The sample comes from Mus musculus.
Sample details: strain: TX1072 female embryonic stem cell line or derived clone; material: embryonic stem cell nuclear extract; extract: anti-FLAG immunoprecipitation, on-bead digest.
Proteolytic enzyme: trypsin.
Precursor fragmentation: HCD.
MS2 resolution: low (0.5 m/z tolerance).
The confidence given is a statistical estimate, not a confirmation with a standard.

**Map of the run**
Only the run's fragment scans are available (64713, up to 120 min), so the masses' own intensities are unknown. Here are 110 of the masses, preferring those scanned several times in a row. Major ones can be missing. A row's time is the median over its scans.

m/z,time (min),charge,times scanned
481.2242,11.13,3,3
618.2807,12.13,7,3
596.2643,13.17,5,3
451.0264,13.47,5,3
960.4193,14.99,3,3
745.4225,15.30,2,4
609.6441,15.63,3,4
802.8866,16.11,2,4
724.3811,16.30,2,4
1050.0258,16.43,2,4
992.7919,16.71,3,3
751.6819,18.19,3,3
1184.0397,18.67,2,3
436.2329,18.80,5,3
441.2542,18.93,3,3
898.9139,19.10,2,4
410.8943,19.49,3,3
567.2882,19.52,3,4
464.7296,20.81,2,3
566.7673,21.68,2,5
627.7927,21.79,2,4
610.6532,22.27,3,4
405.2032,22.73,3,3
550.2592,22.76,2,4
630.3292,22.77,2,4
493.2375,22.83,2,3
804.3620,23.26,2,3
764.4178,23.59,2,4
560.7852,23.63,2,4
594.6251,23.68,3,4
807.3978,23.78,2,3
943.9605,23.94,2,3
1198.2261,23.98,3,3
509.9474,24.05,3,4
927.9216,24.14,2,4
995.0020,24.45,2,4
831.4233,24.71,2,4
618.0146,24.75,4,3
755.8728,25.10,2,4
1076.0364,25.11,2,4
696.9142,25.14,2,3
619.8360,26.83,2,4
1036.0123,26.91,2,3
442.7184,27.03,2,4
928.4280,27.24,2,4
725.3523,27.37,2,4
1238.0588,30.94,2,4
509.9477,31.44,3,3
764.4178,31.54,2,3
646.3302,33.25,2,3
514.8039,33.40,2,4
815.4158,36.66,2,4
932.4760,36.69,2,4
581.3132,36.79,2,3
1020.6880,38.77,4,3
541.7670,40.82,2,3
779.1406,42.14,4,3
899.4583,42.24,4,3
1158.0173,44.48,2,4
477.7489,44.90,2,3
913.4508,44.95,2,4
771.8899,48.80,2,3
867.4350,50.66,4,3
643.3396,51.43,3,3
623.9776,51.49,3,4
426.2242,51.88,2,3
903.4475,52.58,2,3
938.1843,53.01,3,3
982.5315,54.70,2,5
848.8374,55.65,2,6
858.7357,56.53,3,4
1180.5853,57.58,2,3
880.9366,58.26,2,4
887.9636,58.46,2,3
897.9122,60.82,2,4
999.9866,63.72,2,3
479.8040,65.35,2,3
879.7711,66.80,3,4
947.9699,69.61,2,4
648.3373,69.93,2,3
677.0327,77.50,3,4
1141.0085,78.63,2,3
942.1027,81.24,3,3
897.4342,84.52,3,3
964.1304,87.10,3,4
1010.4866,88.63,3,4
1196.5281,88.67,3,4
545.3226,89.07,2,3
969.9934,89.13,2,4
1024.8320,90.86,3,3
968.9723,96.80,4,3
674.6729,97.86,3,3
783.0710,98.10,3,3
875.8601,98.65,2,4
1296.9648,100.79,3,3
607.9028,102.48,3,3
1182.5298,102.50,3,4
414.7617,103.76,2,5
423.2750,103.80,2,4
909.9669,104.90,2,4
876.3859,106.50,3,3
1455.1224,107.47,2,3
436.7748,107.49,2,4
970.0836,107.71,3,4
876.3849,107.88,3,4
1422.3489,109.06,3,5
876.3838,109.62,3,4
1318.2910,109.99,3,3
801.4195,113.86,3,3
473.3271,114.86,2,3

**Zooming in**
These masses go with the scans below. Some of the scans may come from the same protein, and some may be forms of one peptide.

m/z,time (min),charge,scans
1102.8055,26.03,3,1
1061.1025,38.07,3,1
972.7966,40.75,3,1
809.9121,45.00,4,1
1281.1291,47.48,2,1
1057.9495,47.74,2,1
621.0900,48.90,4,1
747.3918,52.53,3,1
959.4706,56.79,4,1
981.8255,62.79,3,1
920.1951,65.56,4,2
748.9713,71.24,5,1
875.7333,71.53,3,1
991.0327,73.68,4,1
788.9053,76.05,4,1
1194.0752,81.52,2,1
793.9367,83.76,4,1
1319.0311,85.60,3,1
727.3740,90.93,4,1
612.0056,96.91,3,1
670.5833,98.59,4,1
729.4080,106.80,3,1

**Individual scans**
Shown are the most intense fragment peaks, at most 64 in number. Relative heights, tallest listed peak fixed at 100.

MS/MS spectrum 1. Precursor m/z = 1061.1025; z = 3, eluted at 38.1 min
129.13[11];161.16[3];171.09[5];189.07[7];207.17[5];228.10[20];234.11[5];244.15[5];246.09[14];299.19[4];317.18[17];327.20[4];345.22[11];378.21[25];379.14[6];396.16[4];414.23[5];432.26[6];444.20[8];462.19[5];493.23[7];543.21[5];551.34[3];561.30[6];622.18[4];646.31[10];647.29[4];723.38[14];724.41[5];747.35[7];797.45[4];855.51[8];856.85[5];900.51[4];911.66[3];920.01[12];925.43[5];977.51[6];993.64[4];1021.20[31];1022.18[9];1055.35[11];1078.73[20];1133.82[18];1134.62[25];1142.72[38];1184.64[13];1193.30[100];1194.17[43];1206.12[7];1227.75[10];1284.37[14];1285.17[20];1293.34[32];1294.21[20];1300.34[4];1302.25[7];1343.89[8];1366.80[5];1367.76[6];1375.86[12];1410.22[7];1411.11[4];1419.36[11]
Peak identities: 234.11 is y2, 378.21 is y4, 493.23 is y5, 622.18 is y6, 723.38 is y7, 925.43 is y9, 855.51 is y15++, 920.01 is y16++, 977.51 is y17++, 1021.20 is y18++, 1078.73 is y19++, 1142.72 is y20++, 1193.30 is y21++, 1302.25 is y22++, 1375.86 is y23++, 1419.36 is y24++, 189.07 is b2, 246.09 is b3, 345.22 is b4, 432.26 is b5, 797.45 is b7, 129.13 is y1-H2O, 1410.22 is y24-H2O++, 171.09 is b2-H2O, 228.10 is b3-H2O, 327.20 is b4-H2O, 414.23 is b5-H2O, 561.30 is b6-H2O, 317.18 is a4, 551.34 is a6, 1133.82 is y20-H2O++ or y20-NH3++, 1055.35 is p-H2O+++, 379.14 is y4 isotope, 724.41 is y7 isotope
Likeliest peptide: STGVSFW(diox)TQDSDENEQERQSDTEDGSSK - probable
Protein: Protein phosphatase 1 regulatory subunit 12A (Ppp1r12a, Q9DBR7)

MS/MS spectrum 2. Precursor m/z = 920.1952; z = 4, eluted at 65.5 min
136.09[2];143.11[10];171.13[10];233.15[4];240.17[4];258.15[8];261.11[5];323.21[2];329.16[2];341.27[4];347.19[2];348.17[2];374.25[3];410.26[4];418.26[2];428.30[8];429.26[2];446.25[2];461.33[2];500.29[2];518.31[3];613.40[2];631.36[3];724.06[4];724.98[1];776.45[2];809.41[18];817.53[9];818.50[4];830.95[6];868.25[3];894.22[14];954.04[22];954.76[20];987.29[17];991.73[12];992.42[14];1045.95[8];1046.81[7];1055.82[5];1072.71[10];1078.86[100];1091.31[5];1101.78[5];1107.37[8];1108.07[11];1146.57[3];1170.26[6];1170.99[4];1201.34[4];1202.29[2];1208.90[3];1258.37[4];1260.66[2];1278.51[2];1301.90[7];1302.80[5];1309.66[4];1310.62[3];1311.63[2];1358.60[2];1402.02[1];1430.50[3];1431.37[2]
Peak identities: 518.31 is y5, 817.53 is y8, 1146.57 is y11, 1309.66 is y12, 724.06 is y13++, 987.29 is y19++, 1055.82 is y20++, 1091.31 is y21++, 1201.34 is y23++, 1301.90 is y25++, 868.25 is y25+++, 1430.50 is y28++, 954.04 is y28+++, 991.73 is y29+++, 1045.95 is y30+++, 171.13 is b2, 258.15 is b3, 446.25 is b5, 954.76 is b28+++, 329.16 is y3-H2O, 240.17 is b3-H2O, 341.27 is b4-H2O, 428.30 is b5-H2O, 143.11 is a2, 136.09 is imm Y, 429.26 is b5-H2O isotope, 818.50 is y8 isotope, 1310.62 is y12 isotope
Likeliest peptide: AVSTSPYLGSLSNGYAHPSGTALHYDDVPCVNGSLK - secure
Protein: Actin filament-associated protein 1 (Afap1, Q80YS6)

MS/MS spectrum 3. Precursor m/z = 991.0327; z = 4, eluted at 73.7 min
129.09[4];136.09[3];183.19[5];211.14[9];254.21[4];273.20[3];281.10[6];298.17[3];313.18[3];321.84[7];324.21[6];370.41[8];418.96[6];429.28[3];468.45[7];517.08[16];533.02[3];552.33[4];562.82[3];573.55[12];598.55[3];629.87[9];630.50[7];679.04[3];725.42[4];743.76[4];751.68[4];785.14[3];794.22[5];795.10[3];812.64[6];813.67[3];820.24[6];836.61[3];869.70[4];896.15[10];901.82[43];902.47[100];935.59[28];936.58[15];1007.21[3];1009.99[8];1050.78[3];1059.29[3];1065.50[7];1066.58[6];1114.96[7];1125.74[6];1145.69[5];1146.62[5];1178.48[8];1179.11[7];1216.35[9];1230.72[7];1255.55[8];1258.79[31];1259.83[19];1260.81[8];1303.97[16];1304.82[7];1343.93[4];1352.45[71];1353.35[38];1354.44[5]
Peak identities: 552.33 is y4, 1065.50 is y9, 1125.74 is y22++, 1303.97 is y26++, 1352.45 is y27++, 901.82 is y27+++, 1009.99 is y30+++, 254.21 is b2, 273.20 is b5++, 321.84 is b6++, 370.41 is b7++, 836.61 is b8, 418.96 is b8++, 935.59 is b9, 468.45 is b9++, 517.08 is b10++, 1145.69 is b11, 573.55 is b11++, 1258.79 is b12, 629.87 is b12++, 129.09 is a1, 896.15 is y27-H2O+++ or y27-NH3+++, 936.58 is b9 isotope, 1066.58 is y9 isotope, 1259.83 is b12 isotope
Likeliest peptide: RPPPPPPPVPLLPPGTTSSAGPSTTLPSKAPSTLDFTER - probable
Protein: Synaptojanin-1 (Synj1, Q8CHC4)

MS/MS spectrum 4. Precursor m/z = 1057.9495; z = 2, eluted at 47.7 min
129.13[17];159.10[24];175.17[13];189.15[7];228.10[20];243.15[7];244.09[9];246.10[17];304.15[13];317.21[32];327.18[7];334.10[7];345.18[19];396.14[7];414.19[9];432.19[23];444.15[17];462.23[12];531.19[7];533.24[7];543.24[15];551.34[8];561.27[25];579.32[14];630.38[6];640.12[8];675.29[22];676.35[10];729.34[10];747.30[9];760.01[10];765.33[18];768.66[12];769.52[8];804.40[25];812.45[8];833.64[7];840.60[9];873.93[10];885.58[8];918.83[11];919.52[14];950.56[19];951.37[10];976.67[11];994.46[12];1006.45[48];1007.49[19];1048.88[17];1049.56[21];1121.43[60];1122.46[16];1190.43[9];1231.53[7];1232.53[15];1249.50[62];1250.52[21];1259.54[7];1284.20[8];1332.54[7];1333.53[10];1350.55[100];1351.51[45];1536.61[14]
Relative to scan 1, this peptide measures about 1066.40 Da lighter. Recurring here: scan 1's b2, b3 and b4.
Peak identities: 175.17 is y1, 304.15 is y2, 675.29 is y5, 804.40 is y6, 919.52 is y7, 1006.45 is y8, 1121.43 is y9, 1249.50 is y10, 1350.55 is y11, 1536.61 is y12, 189.15 is b2, 246.10 is b3, 345.18 is b4, 579.32 is b6, 765.33 is b7, 994.46 is b9, 543.24 is y4-H2O, 1231.53 is y10-H2O, 1232.53 is y10-NH3, 1332.54 is y11-H2O, 1333.53 is y11-NH3, 228.10 is b3-H2O, 327.18 is b4-H2O, 747.30 is b7-H2O, 317.21 is a4, 551.34 is a6, 414.19 is b5-H2O or y3-H2O, 432.19 is y3 or b5, 561.27 is y4 or b6-H2O, 1048.88 is p-H2O++, 159.10 is imm W, 676.35 is y5 isotope, 1007.49 is y8 isotope, 1122.46 is y9 isotope, 1250.52 is y10 isotope, 1351.51 is y11 isotope
Likeliest peptide: STGVSFWTQDSDENEQER - secure
Protein: Protein phosphatase 1 regulatory subunit 12A (Ppp1r12a, Q9DBR7)

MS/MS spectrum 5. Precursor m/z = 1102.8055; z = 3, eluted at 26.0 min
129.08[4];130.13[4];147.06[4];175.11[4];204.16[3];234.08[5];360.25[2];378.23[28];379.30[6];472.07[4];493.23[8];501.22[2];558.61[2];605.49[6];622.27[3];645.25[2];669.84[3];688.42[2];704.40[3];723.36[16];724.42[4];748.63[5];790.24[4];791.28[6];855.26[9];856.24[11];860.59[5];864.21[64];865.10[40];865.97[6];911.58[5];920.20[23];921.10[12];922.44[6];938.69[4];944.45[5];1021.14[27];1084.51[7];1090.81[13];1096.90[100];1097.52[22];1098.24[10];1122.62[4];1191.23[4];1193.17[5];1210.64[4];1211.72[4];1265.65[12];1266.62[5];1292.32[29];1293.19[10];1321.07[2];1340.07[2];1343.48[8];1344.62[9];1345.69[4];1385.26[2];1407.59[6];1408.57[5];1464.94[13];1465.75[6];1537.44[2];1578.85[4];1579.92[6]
Peak identities: 147.06 is y1, 234.08 is y2, 378.23 is y4, 493.23 is y5, 622.27 is y6, 723.36 is y7, 605.49 is y11++, 669.84 is y12++, 855.26 is y15++, 920.20 is y16++, 1021.14 is y18++, 1193.17 is y21++, 501.22 is b5, 1265.65 is b11, 856.24 is b15++, 1191.23 is b20++, 1292.32 is b22++, 1407.59 is b24++, 1464.94 is b25++, 130.13 is y1-NH3, 360.25 is y4-H2O, 1122.62 is a10, 1096.90 is p-H2O+++, 379.30 is y4 isotope, 724.42 is y7 isotope, 1266.62 is b11 isotope
Likeliest peptide: RSTGVSFWTQDSDENEQERQSDTEDGSSK picked at isotope +1 - uncertain; else RSTGVSFWTQ(deam)DSDENEQERQSDTEDGSSK - outside chance; else RSTGVSFWTQDSDENEQERQ(deam)SDTEDGSSK - outside chance; else RSTGVSFWTQDSDENEQ(deam)ERQSDTEDGSSK - outside chance
Protein: Protein phosphatase 1 regulatory subunit 12A (Ppp1r12a, Q9DBR7), if the peptide is right

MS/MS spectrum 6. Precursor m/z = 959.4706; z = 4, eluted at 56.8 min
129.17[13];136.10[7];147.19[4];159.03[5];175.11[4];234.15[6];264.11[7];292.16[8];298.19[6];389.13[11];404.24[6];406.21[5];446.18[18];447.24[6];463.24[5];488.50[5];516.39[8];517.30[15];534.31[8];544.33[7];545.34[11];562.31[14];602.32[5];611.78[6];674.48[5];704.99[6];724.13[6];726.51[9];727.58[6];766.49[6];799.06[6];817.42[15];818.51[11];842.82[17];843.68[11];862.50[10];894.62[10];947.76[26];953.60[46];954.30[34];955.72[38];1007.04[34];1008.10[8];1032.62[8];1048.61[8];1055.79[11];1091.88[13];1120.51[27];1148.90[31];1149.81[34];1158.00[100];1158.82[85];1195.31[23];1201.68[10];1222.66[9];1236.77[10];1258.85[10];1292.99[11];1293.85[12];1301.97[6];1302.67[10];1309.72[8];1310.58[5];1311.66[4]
Peak identities: 147.19 is y1, 404.24 is y4, 817.42 is y8, 516.39 is y10++, 1309.72 is y12, 724.13 is y13++, 1055.79 is y20++, 602.32 is b6, 862.50 is b8, 488.50 is b9++, 1032.62 is b10, 842.82 is b25+++, 1302.67 is b13-NH3, 129.17 is a1 or y1-H2O, 136.10 is imm Y, 1310.58 is y12 isotope
Likeliest peptide: RAVSTSPYLGSLSNGYAHPSGTALHYDDVPCVNGSLK picked at isotope +1 - uncertain; else RAVSTSPYLGSLSN(deam)GYAHPSGTALHYDDVPCVNGSLK - outside chance
Protein: Actin filament-associated protein 1 (Afap1, Q80YS6), if the peptide is right

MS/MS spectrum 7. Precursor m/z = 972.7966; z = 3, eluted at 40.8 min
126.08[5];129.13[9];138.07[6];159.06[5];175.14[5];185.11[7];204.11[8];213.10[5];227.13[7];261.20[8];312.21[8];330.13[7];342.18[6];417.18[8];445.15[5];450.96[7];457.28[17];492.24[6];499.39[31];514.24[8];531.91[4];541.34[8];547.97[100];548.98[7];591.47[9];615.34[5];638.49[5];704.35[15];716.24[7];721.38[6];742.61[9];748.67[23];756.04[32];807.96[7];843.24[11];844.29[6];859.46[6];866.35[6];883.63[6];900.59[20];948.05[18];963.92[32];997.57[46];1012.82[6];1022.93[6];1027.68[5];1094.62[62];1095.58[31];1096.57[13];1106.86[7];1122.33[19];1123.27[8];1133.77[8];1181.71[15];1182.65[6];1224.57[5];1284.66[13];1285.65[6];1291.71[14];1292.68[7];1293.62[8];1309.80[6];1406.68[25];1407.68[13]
Peak identities: 261.20 is y2, 457.28 is y4, 615.34 is y6, 900.59 is y9, 450.96 is y9++, 997.57 is y10, 499.39 is y10++, 1094.62 is y11, 547.97 is y11++, 1181.71 is y12, 591.47 is y12++, 1284.66 is y13, 756.04 is y15++, 213.10 is b2, 541.34 is b5, 1291.71 is b13, 1406.68 is b14, 129.13 is y1-H2O, 342.18 is y3-H2O, 807.96 is b16-H2O++, 859.46 is b17-H2O++, 185.11 is a2, 1182.65 is y12 isotope, 1285.65 is y13 isotope, 1292.68 is b13 isotope, 1407.68 is b14 isotope
Likeliest peptide: VIKEAYSGCSGPVDPECSPPPSTSAPVNK - secure
Protein: Actin filament-associated protein 1 (Afap1, Q80YS6)

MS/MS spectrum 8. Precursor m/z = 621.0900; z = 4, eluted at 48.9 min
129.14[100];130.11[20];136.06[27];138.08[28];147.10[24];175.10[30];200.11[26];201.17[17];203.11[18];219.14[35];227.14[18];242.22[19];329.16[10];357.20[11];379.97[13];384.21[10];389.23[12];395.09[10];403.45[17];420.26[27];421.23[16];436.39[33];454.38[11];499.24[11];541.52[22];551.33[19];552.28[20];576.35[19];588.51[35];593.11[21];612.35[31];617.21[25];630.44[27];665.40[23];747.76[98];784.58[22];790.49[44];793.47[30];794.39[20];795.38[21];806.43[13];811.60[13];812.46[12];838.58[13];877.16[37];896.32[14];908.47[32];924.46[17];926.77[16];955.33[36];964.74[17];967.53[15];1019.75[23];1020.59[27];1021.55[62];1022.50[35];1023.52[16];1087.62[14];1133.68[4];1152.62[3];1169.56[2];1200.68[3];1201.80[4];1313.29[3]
Peak identities: 147.10 is y1, 389.23 is y3, 630.44 is y5, 379.97 is y6++, 436.39 is y7++, 1087.62 is y9, 1200.68 is y10, 665.40 is y11++, 838.58 is y14++, 896.32 is y15++, 964.74 is y16++, 747.76 is y19+++, 790.49 is y20+++, 242.22 is b2, 806.43 is b7, 454.38 is b8++, 1021.55 is b9, 1152.62 is b10, 926.77 is b16++, 129.14 is y1-H2O, 499.24 is y4-H2O or b13+++, 1022.50 is b9 isotope
Likeliest peptide: LKAQLHDTNMELTDLKLQLEK - secure
Protein: Protein phosphatase 1 regulatory subunit 12A (Ppp1r12a, Q9DBR7)

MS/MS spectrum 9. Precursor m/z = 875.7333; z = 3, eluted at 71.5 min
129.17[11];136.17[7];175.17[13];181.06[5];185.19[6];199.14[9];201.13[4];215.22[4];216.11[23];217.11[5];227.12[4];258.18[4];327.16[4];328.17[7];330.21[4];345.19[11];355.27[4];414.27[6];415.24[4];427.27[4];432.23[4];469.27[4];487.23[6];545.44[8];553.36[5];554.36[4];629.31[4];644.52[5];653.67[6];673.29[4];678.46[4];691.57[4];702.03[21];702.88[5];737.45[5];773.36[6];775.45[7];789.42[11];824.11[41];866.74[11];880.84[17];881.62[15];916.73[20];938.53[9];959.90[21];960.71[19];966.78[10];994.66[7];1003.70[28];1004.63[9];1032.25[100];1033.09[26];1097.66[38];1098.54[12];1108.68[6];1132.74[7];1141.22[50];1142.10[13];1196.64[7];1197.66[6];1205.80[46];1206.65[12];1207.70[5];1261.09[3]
Peak identities: 175.17 is y1, 553.36 is y9++, 702.03 is y12++, 775.45 is y13++, 824.11 is y14++, 880.84 is y15++, 916.73 is y16++, 959.90 is y17++, 1003.70 is y18++, 1032.25 is y19++, 1097.66 is y20++, 1141.22 is y21++, 1205.80 is y22++, 216.11 is b2, 345.19 is b3, 432.23 is b4, 199.14 is b2-NH3, 327.16 is b3-H2O, 328.17 is b3-NH3, 414.27 is b4-H2O
Likeliest peptide: SQESMGSSANPFPSLPCRNPFTDR - secure
Protein: Synaptojanin-1 (Synj1, Q8CHC4)

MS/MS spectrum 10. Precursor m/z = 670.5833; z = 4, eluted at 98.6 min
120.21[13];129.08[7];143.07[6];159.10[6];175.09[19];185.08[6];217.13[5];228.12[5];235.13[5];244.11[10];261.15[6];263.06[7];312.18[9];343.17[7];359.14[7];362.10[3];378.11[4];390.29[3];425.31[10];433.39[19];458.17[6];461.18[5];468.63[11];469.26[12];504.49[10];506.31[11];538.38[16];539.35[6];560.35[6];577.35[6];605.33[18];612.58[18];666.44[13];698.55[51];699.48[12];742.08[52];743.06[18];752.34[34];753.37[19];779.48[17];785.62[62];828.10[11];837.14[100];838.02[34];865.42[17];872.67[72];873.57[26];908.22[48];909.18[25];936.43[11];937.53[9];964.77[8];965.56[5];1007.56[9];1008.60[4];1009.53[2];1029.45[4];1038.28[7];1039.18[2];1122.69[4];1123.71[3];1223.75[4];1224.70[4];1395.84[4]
Peak identities: 175.09 is y1, 312.18 is y2, 425.31 is y3, 538.38 is y4, 666.44 is y5, 390.29 is y6++, 1122.69 is y9, 1223.75 is y10, 612.58 is y10++, 1395.84 is y12, 698.55 is y12++, 742.08 is y13++, 785.62 is y14++, 872.67 is y16++, 908.22 is y17++, 964.77 is y18++, 1038.28 is y19++, 263.06 is b2, 378.11 is b3, 506.31 is b5, 605.33 is b6, 752.34 is b7, 865.42 is b8, 433.39 is b8++, 936.43 is b9, 235.13 is a2, 577.35 is a6, 504.49 is y8++ or b10++, 779.48 is y6 or b16++, 828.10 is y15-H2O++ or b17-H2O++, 837.14 is y15++ or b17++, 539.35 is y4 isotope, 753.37 is b7 isotope, 937.53 is b9 isotope, 1123.71 is y9 isotope
Likeliest peptide: FDDGAVFLAACSSGDTDEVLKLLHR - secure
Protein: Protein phosphatase 1 regulatory subunit 12A (Ppp1r12a, Q9DBR7)

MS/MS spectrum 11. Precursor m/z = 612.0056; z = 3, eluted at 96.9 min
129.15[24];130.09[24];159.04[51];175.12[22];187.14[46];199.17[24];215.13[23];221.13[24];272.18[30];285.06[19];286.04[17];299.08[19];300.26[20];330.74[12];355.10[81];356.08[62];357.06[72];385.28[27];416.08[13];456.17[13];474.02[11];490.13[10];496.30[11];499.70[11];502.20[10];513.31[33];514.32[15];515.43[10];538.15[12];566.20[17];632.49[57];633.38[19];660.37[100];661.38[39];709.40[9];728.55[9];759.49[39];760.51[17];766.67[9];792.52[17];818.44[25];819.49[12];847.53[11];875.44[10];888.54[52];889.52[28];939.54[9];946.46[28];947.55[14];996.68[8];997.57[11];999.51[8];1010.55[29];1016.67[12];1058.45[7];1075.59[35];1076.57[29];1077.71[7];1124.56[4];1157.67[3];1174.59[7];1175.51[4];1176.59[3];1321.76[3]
Peak identities: 175.12 is y1, 272.18 is y2, 385.28 is y3, 513.31 is y4, 660.37 is y5, 330.74 is y5++, 759.49 is y6, 888.54 is y7, 1016.67 is y8, 299.08 is b3, 632.49 is b6, 818.44 is b7, 946.46 is b8, 474.02 is b8++, 1075.59 is b9, 538.15 is b9++, 1174.59 is b10, 1321.76 is b11, 496.30 is y4-NH3, 999.51 is y8-NH3, 1058.45 is b9-NH3, 1157.67 is b10-NH3, 159.04 is imm W, 514.32 is y4 isotope, 633.38 is b6 isotope, 760.51 is y6 isotope, 819.49 is b7 isotope, 889.52 is y7 isotope, 947.55 is b8 isotope, 1076.57 is b9 isotope, 1175.51 is b10 isotope
Likeliest peptide: KGLFSVWQEVFQLPR - secure
Protein: Chromosome transmission fidelity protein 18 homolog (Chtf18, Q8BIW9)

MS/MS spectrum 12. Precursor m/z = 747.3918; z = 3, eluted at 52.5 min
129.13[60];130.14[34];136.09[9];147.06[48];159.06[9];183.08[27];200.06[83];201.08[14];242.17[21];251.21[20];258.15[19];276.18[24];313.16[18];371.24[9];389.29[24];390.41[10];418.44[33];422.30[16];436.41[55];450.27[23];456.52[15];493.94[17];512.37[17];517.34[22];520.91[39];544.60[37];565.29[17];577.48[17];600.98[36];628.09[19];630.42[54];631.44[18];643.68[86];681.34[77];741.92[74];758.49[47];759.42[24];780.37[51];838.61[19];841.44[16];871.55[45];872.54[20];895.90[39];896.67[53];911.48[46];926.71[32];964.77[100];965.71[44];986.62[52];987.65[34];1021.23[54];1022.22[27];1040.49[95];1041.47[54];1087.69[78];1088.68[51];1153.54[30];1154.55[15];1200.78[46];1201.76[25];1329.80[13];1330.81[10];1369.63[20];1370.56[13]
Relative to scan 8, the neutral mass is about 241.18 Da lighter. Recurring here: scan 8's y3, y5, y7++, y9, y10, y14++, y15++ and y16++. Shifted by that mass, divided by the ion's charge: that scan's b7 to 565.29 (b5 here), b9 to 780.37 (b7 here), b10 to 911.48 (b8 here), y11++ to 544.60 (y9++ here).
Peak identities: 147.06 is y1, 276.18 is y2, 389.29 is y3, 517.34 is y4, 630.42 is y5, 758.49 is y6, 871.55 is y7, 436.41 is y7++, 986.62 is y8, 493.94 is y8++, 1087.69 is y9, 544.60 is y9++, 1200.78 is y10, 600.98 is y10++, 1329.80 is y11, 838.61 is y14++, 895.90 is y15++, 964.77 is y16++, 643.68 is y16+++, 1021.23 is y17++, 681.34 is y17+++, 200.06 is b2, 313.16 is b3, 450.27 is b4, 565.29 is b5, 780.37 is b7, 911.48 is b8, 456.52 is b8++, 1040.49 is b9, 520.91 is b9++, 1153.54 is b10, 577.48 is b10++, 628.09 is b11++, 1369.63 is b12, 741.92 is b13++, 926.71 is b16++, 129.13 is y1-H2O, 258.15 is y2-H2O, 371.24 is y3-H2O, 183.08 is b2-NH3, 422.30 is a4, 631.44 is y5 isotope, 759.42 is y6 isotope, 872.54 is y7 isotope, 987.65 is y8 isotope, 1041.47 is b9 isotope, 1088.68 is y9 isotope, 1154.55 is b10 isotope, 1201.76 is y10 isotope, 1330.81 is y11 isotope, 1370.56 is b12 isotope
Likeliest peptide: AQLHDTNMELTDLKLQLEK - secure
Protein: Protein phosphatase 1 regulatory subunit 12A (Ppp1r12a, Q9DBR7)

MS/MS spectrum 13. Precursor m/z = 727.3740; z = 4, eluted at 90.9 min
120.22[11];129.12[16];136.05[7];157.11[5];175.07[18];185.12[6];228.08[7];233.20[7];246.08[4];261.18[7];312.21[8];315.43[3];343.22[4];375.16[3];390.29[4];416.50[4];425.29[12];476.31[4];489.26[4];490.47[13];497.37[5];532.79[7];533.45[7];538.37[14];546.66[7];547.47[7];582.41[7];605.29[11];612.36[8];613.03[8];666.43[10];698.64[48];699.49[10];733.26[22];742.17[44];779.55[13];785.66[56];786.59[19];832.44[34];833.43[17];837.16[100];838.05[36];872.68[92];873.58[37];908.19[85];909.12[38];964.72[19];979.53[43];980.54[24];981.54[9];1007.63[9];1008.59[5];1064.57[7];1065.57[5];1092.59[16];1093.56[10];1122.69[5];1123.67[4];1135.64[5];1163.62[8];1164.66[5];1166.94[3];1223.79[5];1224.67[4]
Compared with scan 10, the neutral mass is about 227.16 Da heavier. Shared peaks include scan 10's y10, y10++, y12++, y13++, y14++, y16++, y17++ and y18++. Moved by the same mass: scan 10's b3 to 605.29 (b5 here), b6 to 832.44 (b8 here), b7 to 979.53 (b9 here), b8 to 1092.59 (b10 here), b9 to 1163.62 (b11 here).
Peak identities: 175.07 is y1, 312.21 is y2, 425.29 is y3, 538.37 is y4, 666.43 is y5, 779.55 is y6, 390.29 is y6++, 1007.63 is y8, 1122.69 is y9, 1223.79 is y10, 612.36 is y10++, 698.64 is y12++, 742.17 is y13++, 785.66 is y14++, 837.16 is y15++, 872.68 is y16++, 908.19 is y17++, 964.72 is y18++, 228.08 is b2, 375.16 is b3, 605.29 is b5, 832.44 is b8, 979.53 is b9, 490.47 is b9++, 1092.59 is b10, 1163.62 is b11, 1135.64 is a11, 733.26 is b7 or y13-H2O++, 120.22 is imm F, 833.43 is b8 isotope, 980.54 is b9 isotope, 1008.59 is y8 isotope, 1093.56 is b10 isotope, 1123.67 is y9 isotope, 1164.66 is b11 isotope, 1224.67 is y10 isotope
Likeliest peptide: VKFDDGAVFLAACSSGDTDEVLKLLHR - secure
Protein: Protein phosphatase 1 regulatory subunit 12A (Ppp1r12a, Q9DBR7)

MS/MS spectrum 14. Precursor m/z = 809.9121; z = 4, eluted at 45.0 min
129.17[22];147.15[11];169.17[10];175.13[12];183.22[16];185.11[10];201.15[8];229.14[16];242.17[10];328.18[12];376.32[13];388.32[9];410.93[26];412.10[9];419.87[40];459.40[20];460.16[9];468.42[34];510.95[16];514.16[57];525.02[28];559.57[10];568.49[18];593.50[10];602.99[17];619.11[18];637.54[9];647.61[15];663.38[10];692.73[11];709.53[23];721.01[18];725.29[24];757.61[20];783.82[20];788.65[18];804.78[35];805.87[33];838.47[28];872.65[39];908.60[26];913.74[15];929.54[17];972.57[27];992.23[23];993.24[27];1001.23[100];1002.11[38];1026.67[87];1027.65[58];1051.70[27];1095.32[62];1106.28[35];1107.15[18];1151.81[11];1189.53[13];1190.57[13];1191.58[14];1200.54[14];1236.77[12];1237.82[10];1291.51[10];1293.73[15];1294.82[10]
Peak identities: 147.15 is y1, 388.32 is y3, 929.54 is y9, 1026.67 is y10, 514.16 is y10++, 1236.77 is y12, 1293.73 is y13, 647.61 is y13++, 804.78 is y16++, 1051.70 is y21++, 1095.32 is y22++, 1151.81 is y23++, 1200.54 is y24++, 637.54 is b5, 376.32 is b6++, 838.47 is b7, 419.87 is b7++, 468.42 is b8++, 525.02 is b9++, 568.49 is b10++, 663.38 is b12++, 721.01 is b13++, 872.65 is b16++, 972.57 is b18++, 1001.23 is b19++, 1106.28 is b21++, 1027.65 is y10 isotope, 1237.82 is y12 isotope, 1294.82 is y13 isotope
Likeliest peptide: HRTLENSPISSCDTSDAEGPLPVNSAAVLKK - secure
Protein: Actin filament-associated protein 1 (Afap1, Q80YS6)

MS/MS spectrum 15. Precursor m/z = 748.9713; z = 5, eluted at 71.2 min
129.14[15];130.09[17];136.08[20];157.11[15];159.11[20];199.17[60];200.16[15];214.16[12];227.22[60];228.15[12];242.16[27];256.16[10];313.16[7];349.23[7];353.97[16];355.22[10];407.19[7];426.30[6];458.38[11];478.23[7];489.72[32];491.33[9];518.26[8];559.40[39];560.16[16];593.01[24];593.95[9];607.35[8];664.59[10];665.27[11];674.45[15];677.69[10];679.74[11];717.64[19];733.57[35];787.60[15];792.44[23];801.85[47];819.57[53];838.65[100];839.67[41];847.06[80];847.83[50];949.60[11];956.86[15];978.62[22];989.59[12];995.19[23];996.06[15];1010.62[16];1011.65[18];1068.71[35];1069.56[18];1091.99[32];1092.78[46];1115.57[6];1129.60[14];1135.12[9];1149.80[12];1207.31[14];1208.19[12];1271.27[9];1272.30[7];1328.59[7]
Peak identities: 349.23 is y3, 478.23 is y4, 607.35 is y5, 792.44 is y7, 978.62 is y8, 489.72 is y8++, 1115.57 is y9, 1328.59 is y12, 733.57 is y13++, 838.65 is y15++, 1010.62 is y18++, 1149.80 is y20++, 1271.27 is y22++, 956.86 is y25+++, 995.19 is y26+++, 1091.99 is y29+++, 227.22 is b2, 157.11 is y1-H2O, 1129.60 is b20-H2O++, 199.17 is a2, 665.27 is b12++ or y12++, 1207.31 is y21++ or b21++, 136.08 is imm Y, 159.11 is imm W
Likeliest peptide: LLIQAGYDVNIKDYDGWTPLHAAAHWGKEEACR - secure
Protein: Protein phosphatase 1 regulatory subunit 12A (Ppp1r12a, Q9DBR7)

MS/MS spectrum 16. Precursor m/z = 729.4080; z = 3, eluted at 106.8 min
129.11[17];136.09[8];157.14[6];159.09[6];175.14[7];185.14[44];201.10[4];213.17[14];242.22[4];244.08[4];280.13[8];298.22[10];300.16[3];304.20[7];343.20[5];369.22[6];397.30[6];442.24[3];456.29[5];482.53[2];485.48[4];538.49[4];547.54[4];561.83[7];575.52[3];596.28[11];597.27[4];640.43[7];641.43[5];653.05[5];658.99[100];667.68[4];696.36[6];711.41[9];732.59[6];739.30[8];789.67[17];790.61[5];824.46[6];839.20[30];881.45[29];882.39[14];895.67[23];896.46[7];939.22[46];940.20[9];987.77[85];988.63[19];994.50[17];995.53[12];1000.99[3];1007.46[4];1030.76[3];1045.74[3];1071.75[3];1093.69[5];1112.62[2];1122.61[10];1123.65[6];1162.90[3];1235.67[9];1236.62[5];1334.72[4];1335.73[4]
Peak identities: 175.14 is y1, 298.22 is y5++, 987.77 is y18++, 658.99 is y18+++, 213.17 is b2, 300.16 is b3, 157.14 is y1-H2O, 185.14 is a2
Likeliest peptide: DPSSRRPPVLAKGDDLLPPR - secure
Protein: Transcription factor Gibbin (Ahdc1, Q6PAL7)

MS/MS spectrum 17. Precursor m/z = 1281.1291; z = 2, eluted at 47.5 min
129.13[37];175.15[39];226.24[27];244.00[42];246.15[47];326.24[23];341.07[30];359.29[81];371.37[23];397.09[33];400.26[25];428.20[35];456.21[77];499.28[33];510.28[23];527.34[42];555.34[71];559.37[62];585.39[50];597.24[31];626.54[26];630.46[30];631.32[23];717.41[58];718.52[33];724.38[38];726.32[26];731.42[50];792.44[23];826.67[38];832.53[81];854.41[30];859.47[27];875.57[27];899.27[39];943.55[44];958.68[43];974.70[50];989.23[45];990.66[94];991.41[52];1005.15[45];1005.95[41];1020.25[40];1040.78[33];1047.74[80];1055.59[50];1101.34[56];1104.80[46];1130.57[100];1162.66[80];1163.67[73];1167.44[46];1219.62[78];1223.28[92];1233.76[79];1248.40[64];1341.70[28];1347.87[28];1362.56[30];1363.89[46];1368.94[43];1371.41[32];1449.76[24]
Peak identities: -
Likeliest peptide: unknown

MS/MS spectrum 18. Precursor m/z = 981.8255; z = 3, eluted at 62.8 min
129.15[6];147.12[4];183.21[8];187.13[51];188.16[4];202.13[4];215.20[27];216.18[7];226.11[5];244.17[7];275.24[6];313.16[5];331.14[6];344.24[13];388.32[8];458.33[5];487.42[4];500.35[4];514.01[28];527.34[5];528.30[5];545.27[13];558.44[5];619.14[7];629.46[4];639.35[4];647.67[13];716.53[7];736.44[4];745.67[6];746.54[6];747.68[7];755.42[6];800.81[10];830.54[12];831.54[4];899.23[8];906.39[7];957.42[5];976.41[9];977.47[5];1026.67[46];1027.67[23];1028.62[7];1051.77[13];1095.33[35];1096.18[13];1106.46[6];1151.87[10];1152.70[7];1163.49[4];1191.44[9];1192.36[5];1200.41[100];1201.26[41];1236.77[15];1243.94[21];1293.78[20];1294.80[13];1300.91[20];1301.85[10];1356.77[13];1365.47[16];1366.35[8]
Against scan 14, this peptide measures about 293.16 Da lighter. The peaks in common include that scan's y10++, y12, y13, y13++, y21++, y22++, y23++ and y24++. Moved by the same mass: that scan's b5 to 344.24 (b3 here), b7 to 545.27 (b5 here).
Peak identities: 147.12 is y1, 275.24 is y2, 388.32 is y3, 487.42 is y4, 244.17 is y4++, 558.44 is y5, 629.46 is y6, 716.53 is y7, 830.54 is y8, 1026.67 is y10, 514.01 is y10++, 1236.77 is y12, 619.14 is y12++, 1293.78 is y13, 647.67 is y13++, 747.68 is y15++, 899.23 is y18++, 1051.77 is y21++, 1095.33 is y22++, 1151.87 is y23++, 1200.41 is y24++, 800.81 is y24+++, 1243.94 is y25++, 1300.91 is y26++, 1365.47 is y27++, 215.20 is b2, 344.24 is b3, 458.33 is b4, 545.27 is b5, 755.42 is b7, 129.15 is y1-H2O, 527.34 is b5-H2O, 187.13 is a2, 831.54 is y8 isotope, 1027.67 is y10 isotope, 1294.80 is y13 isotope
Likeliest peptide: TLENSPISSCDTSDAEGPLPVNSAAVLKK - secure
Protein: Actin filament-associated protein 1 (Afap1, Q80YS6)

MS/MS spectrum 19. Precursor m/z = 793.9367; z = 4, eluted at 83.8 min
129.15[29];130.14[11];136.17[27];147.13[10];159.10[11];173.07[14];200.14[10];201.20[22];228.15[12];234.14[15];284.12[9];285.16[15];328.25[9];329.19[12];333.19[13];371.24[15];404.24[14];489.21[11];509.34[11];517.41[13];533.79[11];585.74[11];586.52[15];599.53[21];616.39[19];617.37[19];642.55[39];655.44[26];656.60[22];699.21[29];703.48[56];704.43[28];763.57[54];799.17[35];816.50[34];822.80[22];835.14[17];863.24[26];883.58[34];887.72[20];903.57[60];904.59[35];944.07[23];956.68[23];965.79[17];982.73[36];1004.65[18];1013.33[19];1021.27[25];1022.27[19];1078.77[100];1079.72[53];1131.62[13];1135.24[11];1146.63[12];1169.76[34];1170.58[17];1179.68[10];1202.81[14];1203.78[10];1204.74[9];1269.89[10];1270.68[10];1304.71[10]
Peak identities: 147.13 is y1, 234.14 is y2, 333.19 is y3, 404.24 is y4, 517.41 is y5, 616.39 is y6, 703.48 is y7, 816.50 is y8, 903.57 is y9, 1131.62 is y11, 228.15 is b2, 285.16 is b3, 956.68 is b18++, 1021.27 is b19++, 1078.77 is b20++, 1135.24 is b21++, 129.15 is y1-H2O, 1169.76 is b22-H2O++, 1269.89 is b24-H2O++, 200.14 is a2, 704.43 is y7 isotope, 904.59 is y9 isotope
Likeliest peptide: INGISGVKQEPTLKSDPFEDLSLSVLAVSK picked at isotope +1 - probable
Protein: Synaptojanin-1 (Synj1, Q8CHC4)

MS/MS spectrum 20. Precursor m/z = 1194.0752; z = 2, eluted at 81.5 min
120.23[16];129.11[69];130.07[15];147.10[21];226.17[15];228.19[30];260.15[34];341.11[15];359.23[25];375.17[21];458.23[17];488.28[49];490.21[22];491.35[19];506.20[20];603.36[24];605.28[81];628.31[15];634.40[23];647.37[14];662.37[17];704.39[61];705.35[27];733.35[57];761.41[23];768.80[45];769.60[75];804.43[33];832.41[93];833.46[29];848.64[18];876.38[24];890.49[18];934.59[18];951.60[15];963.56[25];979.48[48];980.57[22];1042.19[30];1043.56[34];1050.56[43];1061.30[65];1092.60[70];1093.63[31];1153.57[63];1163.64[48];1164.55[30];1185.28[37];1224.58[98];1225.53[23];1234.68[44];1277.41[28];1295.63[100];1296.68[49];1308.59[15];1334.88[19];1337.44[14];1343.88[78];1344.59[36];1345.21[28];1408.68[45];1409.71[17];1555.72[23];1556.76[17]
Relative to scan 13, this peptide measures about 519.33 Da lighter. Shared peaks include that scan's b2, b3, b5, b8, b9, b10 and b11. Shifted by that mass: scan 13's y5 to 147.10 (y1 here), y6 to 260.15 (y2 here), y8 to 488.28 (y4 here), y9 to 603.36 (y5 here), y10 to 704.39 (y6 here).
Peak identities: 147.10 is y1, 260.15 is y2, 359.23 is y3, 488.28 is y4, 603.36 is y5, 704.39 is y6, 876.38 is y8, 963.56 is y9, 1050.56 is y10, 1153.57 is y11, 1224.58 is y12, 1295.63 is y13, 1408.68 is y14, 1555.72 is y15, 228.19 is b2, 375.17 is b3, 490.21 is b4, 605.28 is b5, 662.37 is b6, 733.35 is b7, 832.41 is b8, 979.48 is b9, 1092.60 is b10, 1163.64 is b11, 1234.68 is b12, 129.11 is y1-H2O, 634.40 is a6, 804.43 is a8, 951.60 is a9, 1185.28 is p-H2O++, 120.23 is imm F, 833.46 is b8 isotope, 980.57 is b9 isotope, 1093.63 is b10 isotope, 1164.55 is b11 isotope, 1225.53 is y12 isotope, 1296.68 is y13 isotope, 1409.71 is y14 isotope, 1556.76 is y15 isotope
Likeliest peptide: VKFDDGAVFLAACSSGDTDEVLK - secure
Protein: Protein phosphatase 1 regulatory subunit 12A (Ppp1r12a, Q9DBR7)

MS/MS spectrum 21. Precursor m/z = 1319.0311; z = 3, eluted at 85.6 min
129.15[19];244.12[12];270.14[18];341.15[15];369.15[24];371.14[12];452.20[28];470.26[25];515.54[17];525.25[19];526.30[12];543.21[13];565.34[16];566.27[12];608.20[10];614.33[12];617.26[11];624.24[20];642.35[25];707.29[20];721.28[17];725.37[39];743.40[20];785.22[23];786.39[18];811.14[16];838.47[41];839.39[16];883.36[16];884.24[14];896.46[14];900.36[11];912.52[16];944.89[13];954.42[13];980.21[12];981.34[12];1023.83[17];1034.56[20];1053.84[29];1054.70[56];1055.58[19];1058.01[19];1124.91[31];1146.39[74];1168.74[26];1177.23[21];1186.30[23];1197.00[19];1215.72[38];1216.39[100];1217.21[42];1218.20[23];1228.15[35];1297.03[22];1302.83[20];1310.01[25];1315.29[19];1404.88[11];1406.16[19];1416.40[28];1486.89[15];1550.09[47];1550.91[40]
Peak identities: 811.14 is y15++, 1054.70 is y20++, 1416.40 is y28++, 944.89 is y28+++, 1550.09 is y31++, 1228.15 is y37+++, 371.14 is b4, 543.21 is b6, 642.35 is b7, 743.40 is b8, 525.25 is b6-H2O, 624.24 is b7-H2O, 725.37 is b8-H2O, 838.47 is b9-H2O, 1034.56 is b11-H2O, 614.33 is a7, 839.39 is b9-H2O isotope
Likeliest peptide: DSAPTAVTIPVAPTVVNAAAPSTTTLTTTTAGTVSEVRER picked at isotope +1 - uncertain
Protein: Protein phosphatase 1 regulatory subunit 12A (Ppp1r12a, Q9DBR7), if the peptide is right

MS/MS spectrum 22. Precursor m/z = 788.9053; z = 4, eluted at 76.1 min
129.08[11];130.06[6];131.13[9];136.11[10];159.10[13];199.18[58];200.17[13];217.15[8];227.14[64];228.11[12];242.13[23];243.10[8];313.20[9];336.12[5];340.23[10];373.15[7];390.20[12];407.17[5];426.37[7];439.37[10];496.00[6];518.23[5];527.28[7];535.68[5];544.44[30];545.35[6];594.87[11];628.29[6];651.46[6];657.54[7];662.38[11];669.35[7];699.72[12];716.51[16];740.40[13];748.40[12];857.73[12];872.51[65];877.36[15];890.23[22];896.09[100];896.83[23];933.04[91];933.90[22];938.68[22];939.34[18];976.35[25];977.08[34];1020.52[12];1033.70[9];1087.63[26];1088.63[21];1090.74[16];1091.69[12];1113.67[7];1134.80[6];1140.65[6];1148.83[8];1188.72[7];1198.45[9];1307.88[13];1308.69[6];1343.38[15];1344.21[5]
Against scan 15, the neutral mass is about 588.23 Da lighter. The peaks in common include scan 15's b2. Shifted by that mass, divided by the ion's charge: scan 15's y8 to 390.20 (y3 here), y9 to 527.28 (y4 here), y12 to 740.40 (y7 here), y13++ to 439.37 (y8++ here), y18++ to 716.51 (y13++ here).
Peak identities: 390.20 is y3, 527.28 is y4, 669.35 is y6, 740.40 is y7, 877.36 is y8, 439.37 is y8++, 496.00 is y9++, 594.87 is y11++, 716.51 is y13++, 977.08 is y17++, 1090.74 is y19++, 1307.88 is y23++, 872.51 is y23+++, 1343.38 is y24++, 896.09 is y24+++, 938.68 is y25+++, 227.14 is b2, 340.23 is b3, 890.23 is b16++, 129.08 is y1-H2O, 373.15 is y3-NH3, 199.18 is a2, 544.44 is y10++ or b10++, 1033.70 is y18++ or b18++, 1087.63 is y10 or b10, 136.11 is imm Y, 159.10 is imm W
Likeliest peptide: LLIQAGYDVNIKDYDGWTPLHAAAHWGK - secure
Protein: Protein phosphatase 1 regulatory subunit 12A (Ppp1r12a, Q9DBR7)

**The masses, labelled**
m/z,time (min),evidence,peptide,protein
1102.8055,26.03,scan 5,RSTGVSFWTQDSDENEQERQSDTEDGSSK picked at isotope +1 (only a guess),"Ppp1r12a, if the peptide is right"
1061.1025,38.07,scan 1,STGVSFW(diox)TQDSDENEQERQSDTEDGSSK,Ppp1r12a
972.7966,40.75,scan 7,VIKEAYSGCSGPVDPECSPPPSTSAPVNK,Afap1
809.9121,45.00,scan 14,HRTLENSPISSCDTSDAEGPLPVNSAAVLKK,Afap1
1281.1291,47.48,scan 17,unassigned,-
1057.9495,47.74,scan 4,STGVSFWTQDSDENEQER,Ppp1r12a
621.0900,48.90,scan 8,LKAQLHDTNMELTDLKLQLEK,Ppp1r12a
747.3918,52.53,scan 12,AQLHDTNMELTDLKLQLEK,Ppp1r12a
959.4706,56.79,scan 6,RAVSTSPYLGSLSNGYAHPSGTALHYDDVPCVNGSLK picked at isotope +1 (only a guess),"Afap1, if the peptide is right"
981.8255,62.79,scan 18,TLENSPISSCDTSDAEGPLPVNSAAVLKK,Afap1
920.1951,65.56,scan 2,AVSTSPYLGSLSNGYAHPSGTALHYDDVPCVNGSLK,Afap1
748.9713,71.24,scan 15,LLIQAGYDVNIKDYDGWTPLHAAAHWGKEEACR,Ppp1r12a
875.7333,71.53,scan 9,SQESMGSSANPFPSLPCRNPFTDR,Synj1
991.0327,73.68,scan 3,RPPPPPPPVPLLPPGTTSSAGPSTTLPSKAPSTLDFTER,Synj1
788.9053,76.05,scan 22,LLIQAGYDVNIKDYDGWTPLHAAAHWGK,Ppp1r12a
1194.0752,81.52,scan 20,VKFDDGAVFLAACSSGDTDEVLK,Ppp1r12a
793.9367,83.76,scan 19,INGISGVKQEPTLKSDPFEDLSLSVLAVSK picked at isotope +1,Synj1
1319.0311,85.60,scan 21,DSAPTAVTIPVAPTVVNAAAPSTTTLTTTTAGTVSEVRER picked at isotope +1 (uncertain),"Ppp1r12a, if the peptide is right"
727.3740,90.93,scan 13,VKFDDGAVFLAACSSGDTDEVLKLLHR,Ppp1r12a
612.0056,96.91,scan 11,KGLFSVWQEVFQLPR,Chtf18
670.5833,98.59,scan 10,FDDGAVFLAACSSGDTDEVLKLLHR,Ppp1r12a
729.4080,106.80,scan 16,DPSSRRPPVLAKGDDLLPPR,Ahdc1

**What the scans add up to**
- Scans 1, 4, 8, 10, 12, 13, 15, 20 and 22: 9 peptides of Protein phosphatase 1 regulatory subunit 12A (Ppp1r12a, Q9DBR7). These scans cover residues 36-62, 217-249, 851-878 and 945-965 of its 1029 residues. Scans 5 and 21 may belong here too.
- Scans 2, 7, 14 and 18: 4 peptides of Actin filament-associated protein 1 (Afap1, Q80YS6). These scans cover residues 242-270, 478-513 and 674-704 of its 731 residues. Scan 6 may belong here too.
- Scans 3, 9 and 19: 3 peptides of Synaptojanin-1 (Synj1, Q8CHC4). These scans cover residues 1313-1342, 1392-1415 and 1536-1574 of its 1574 residues.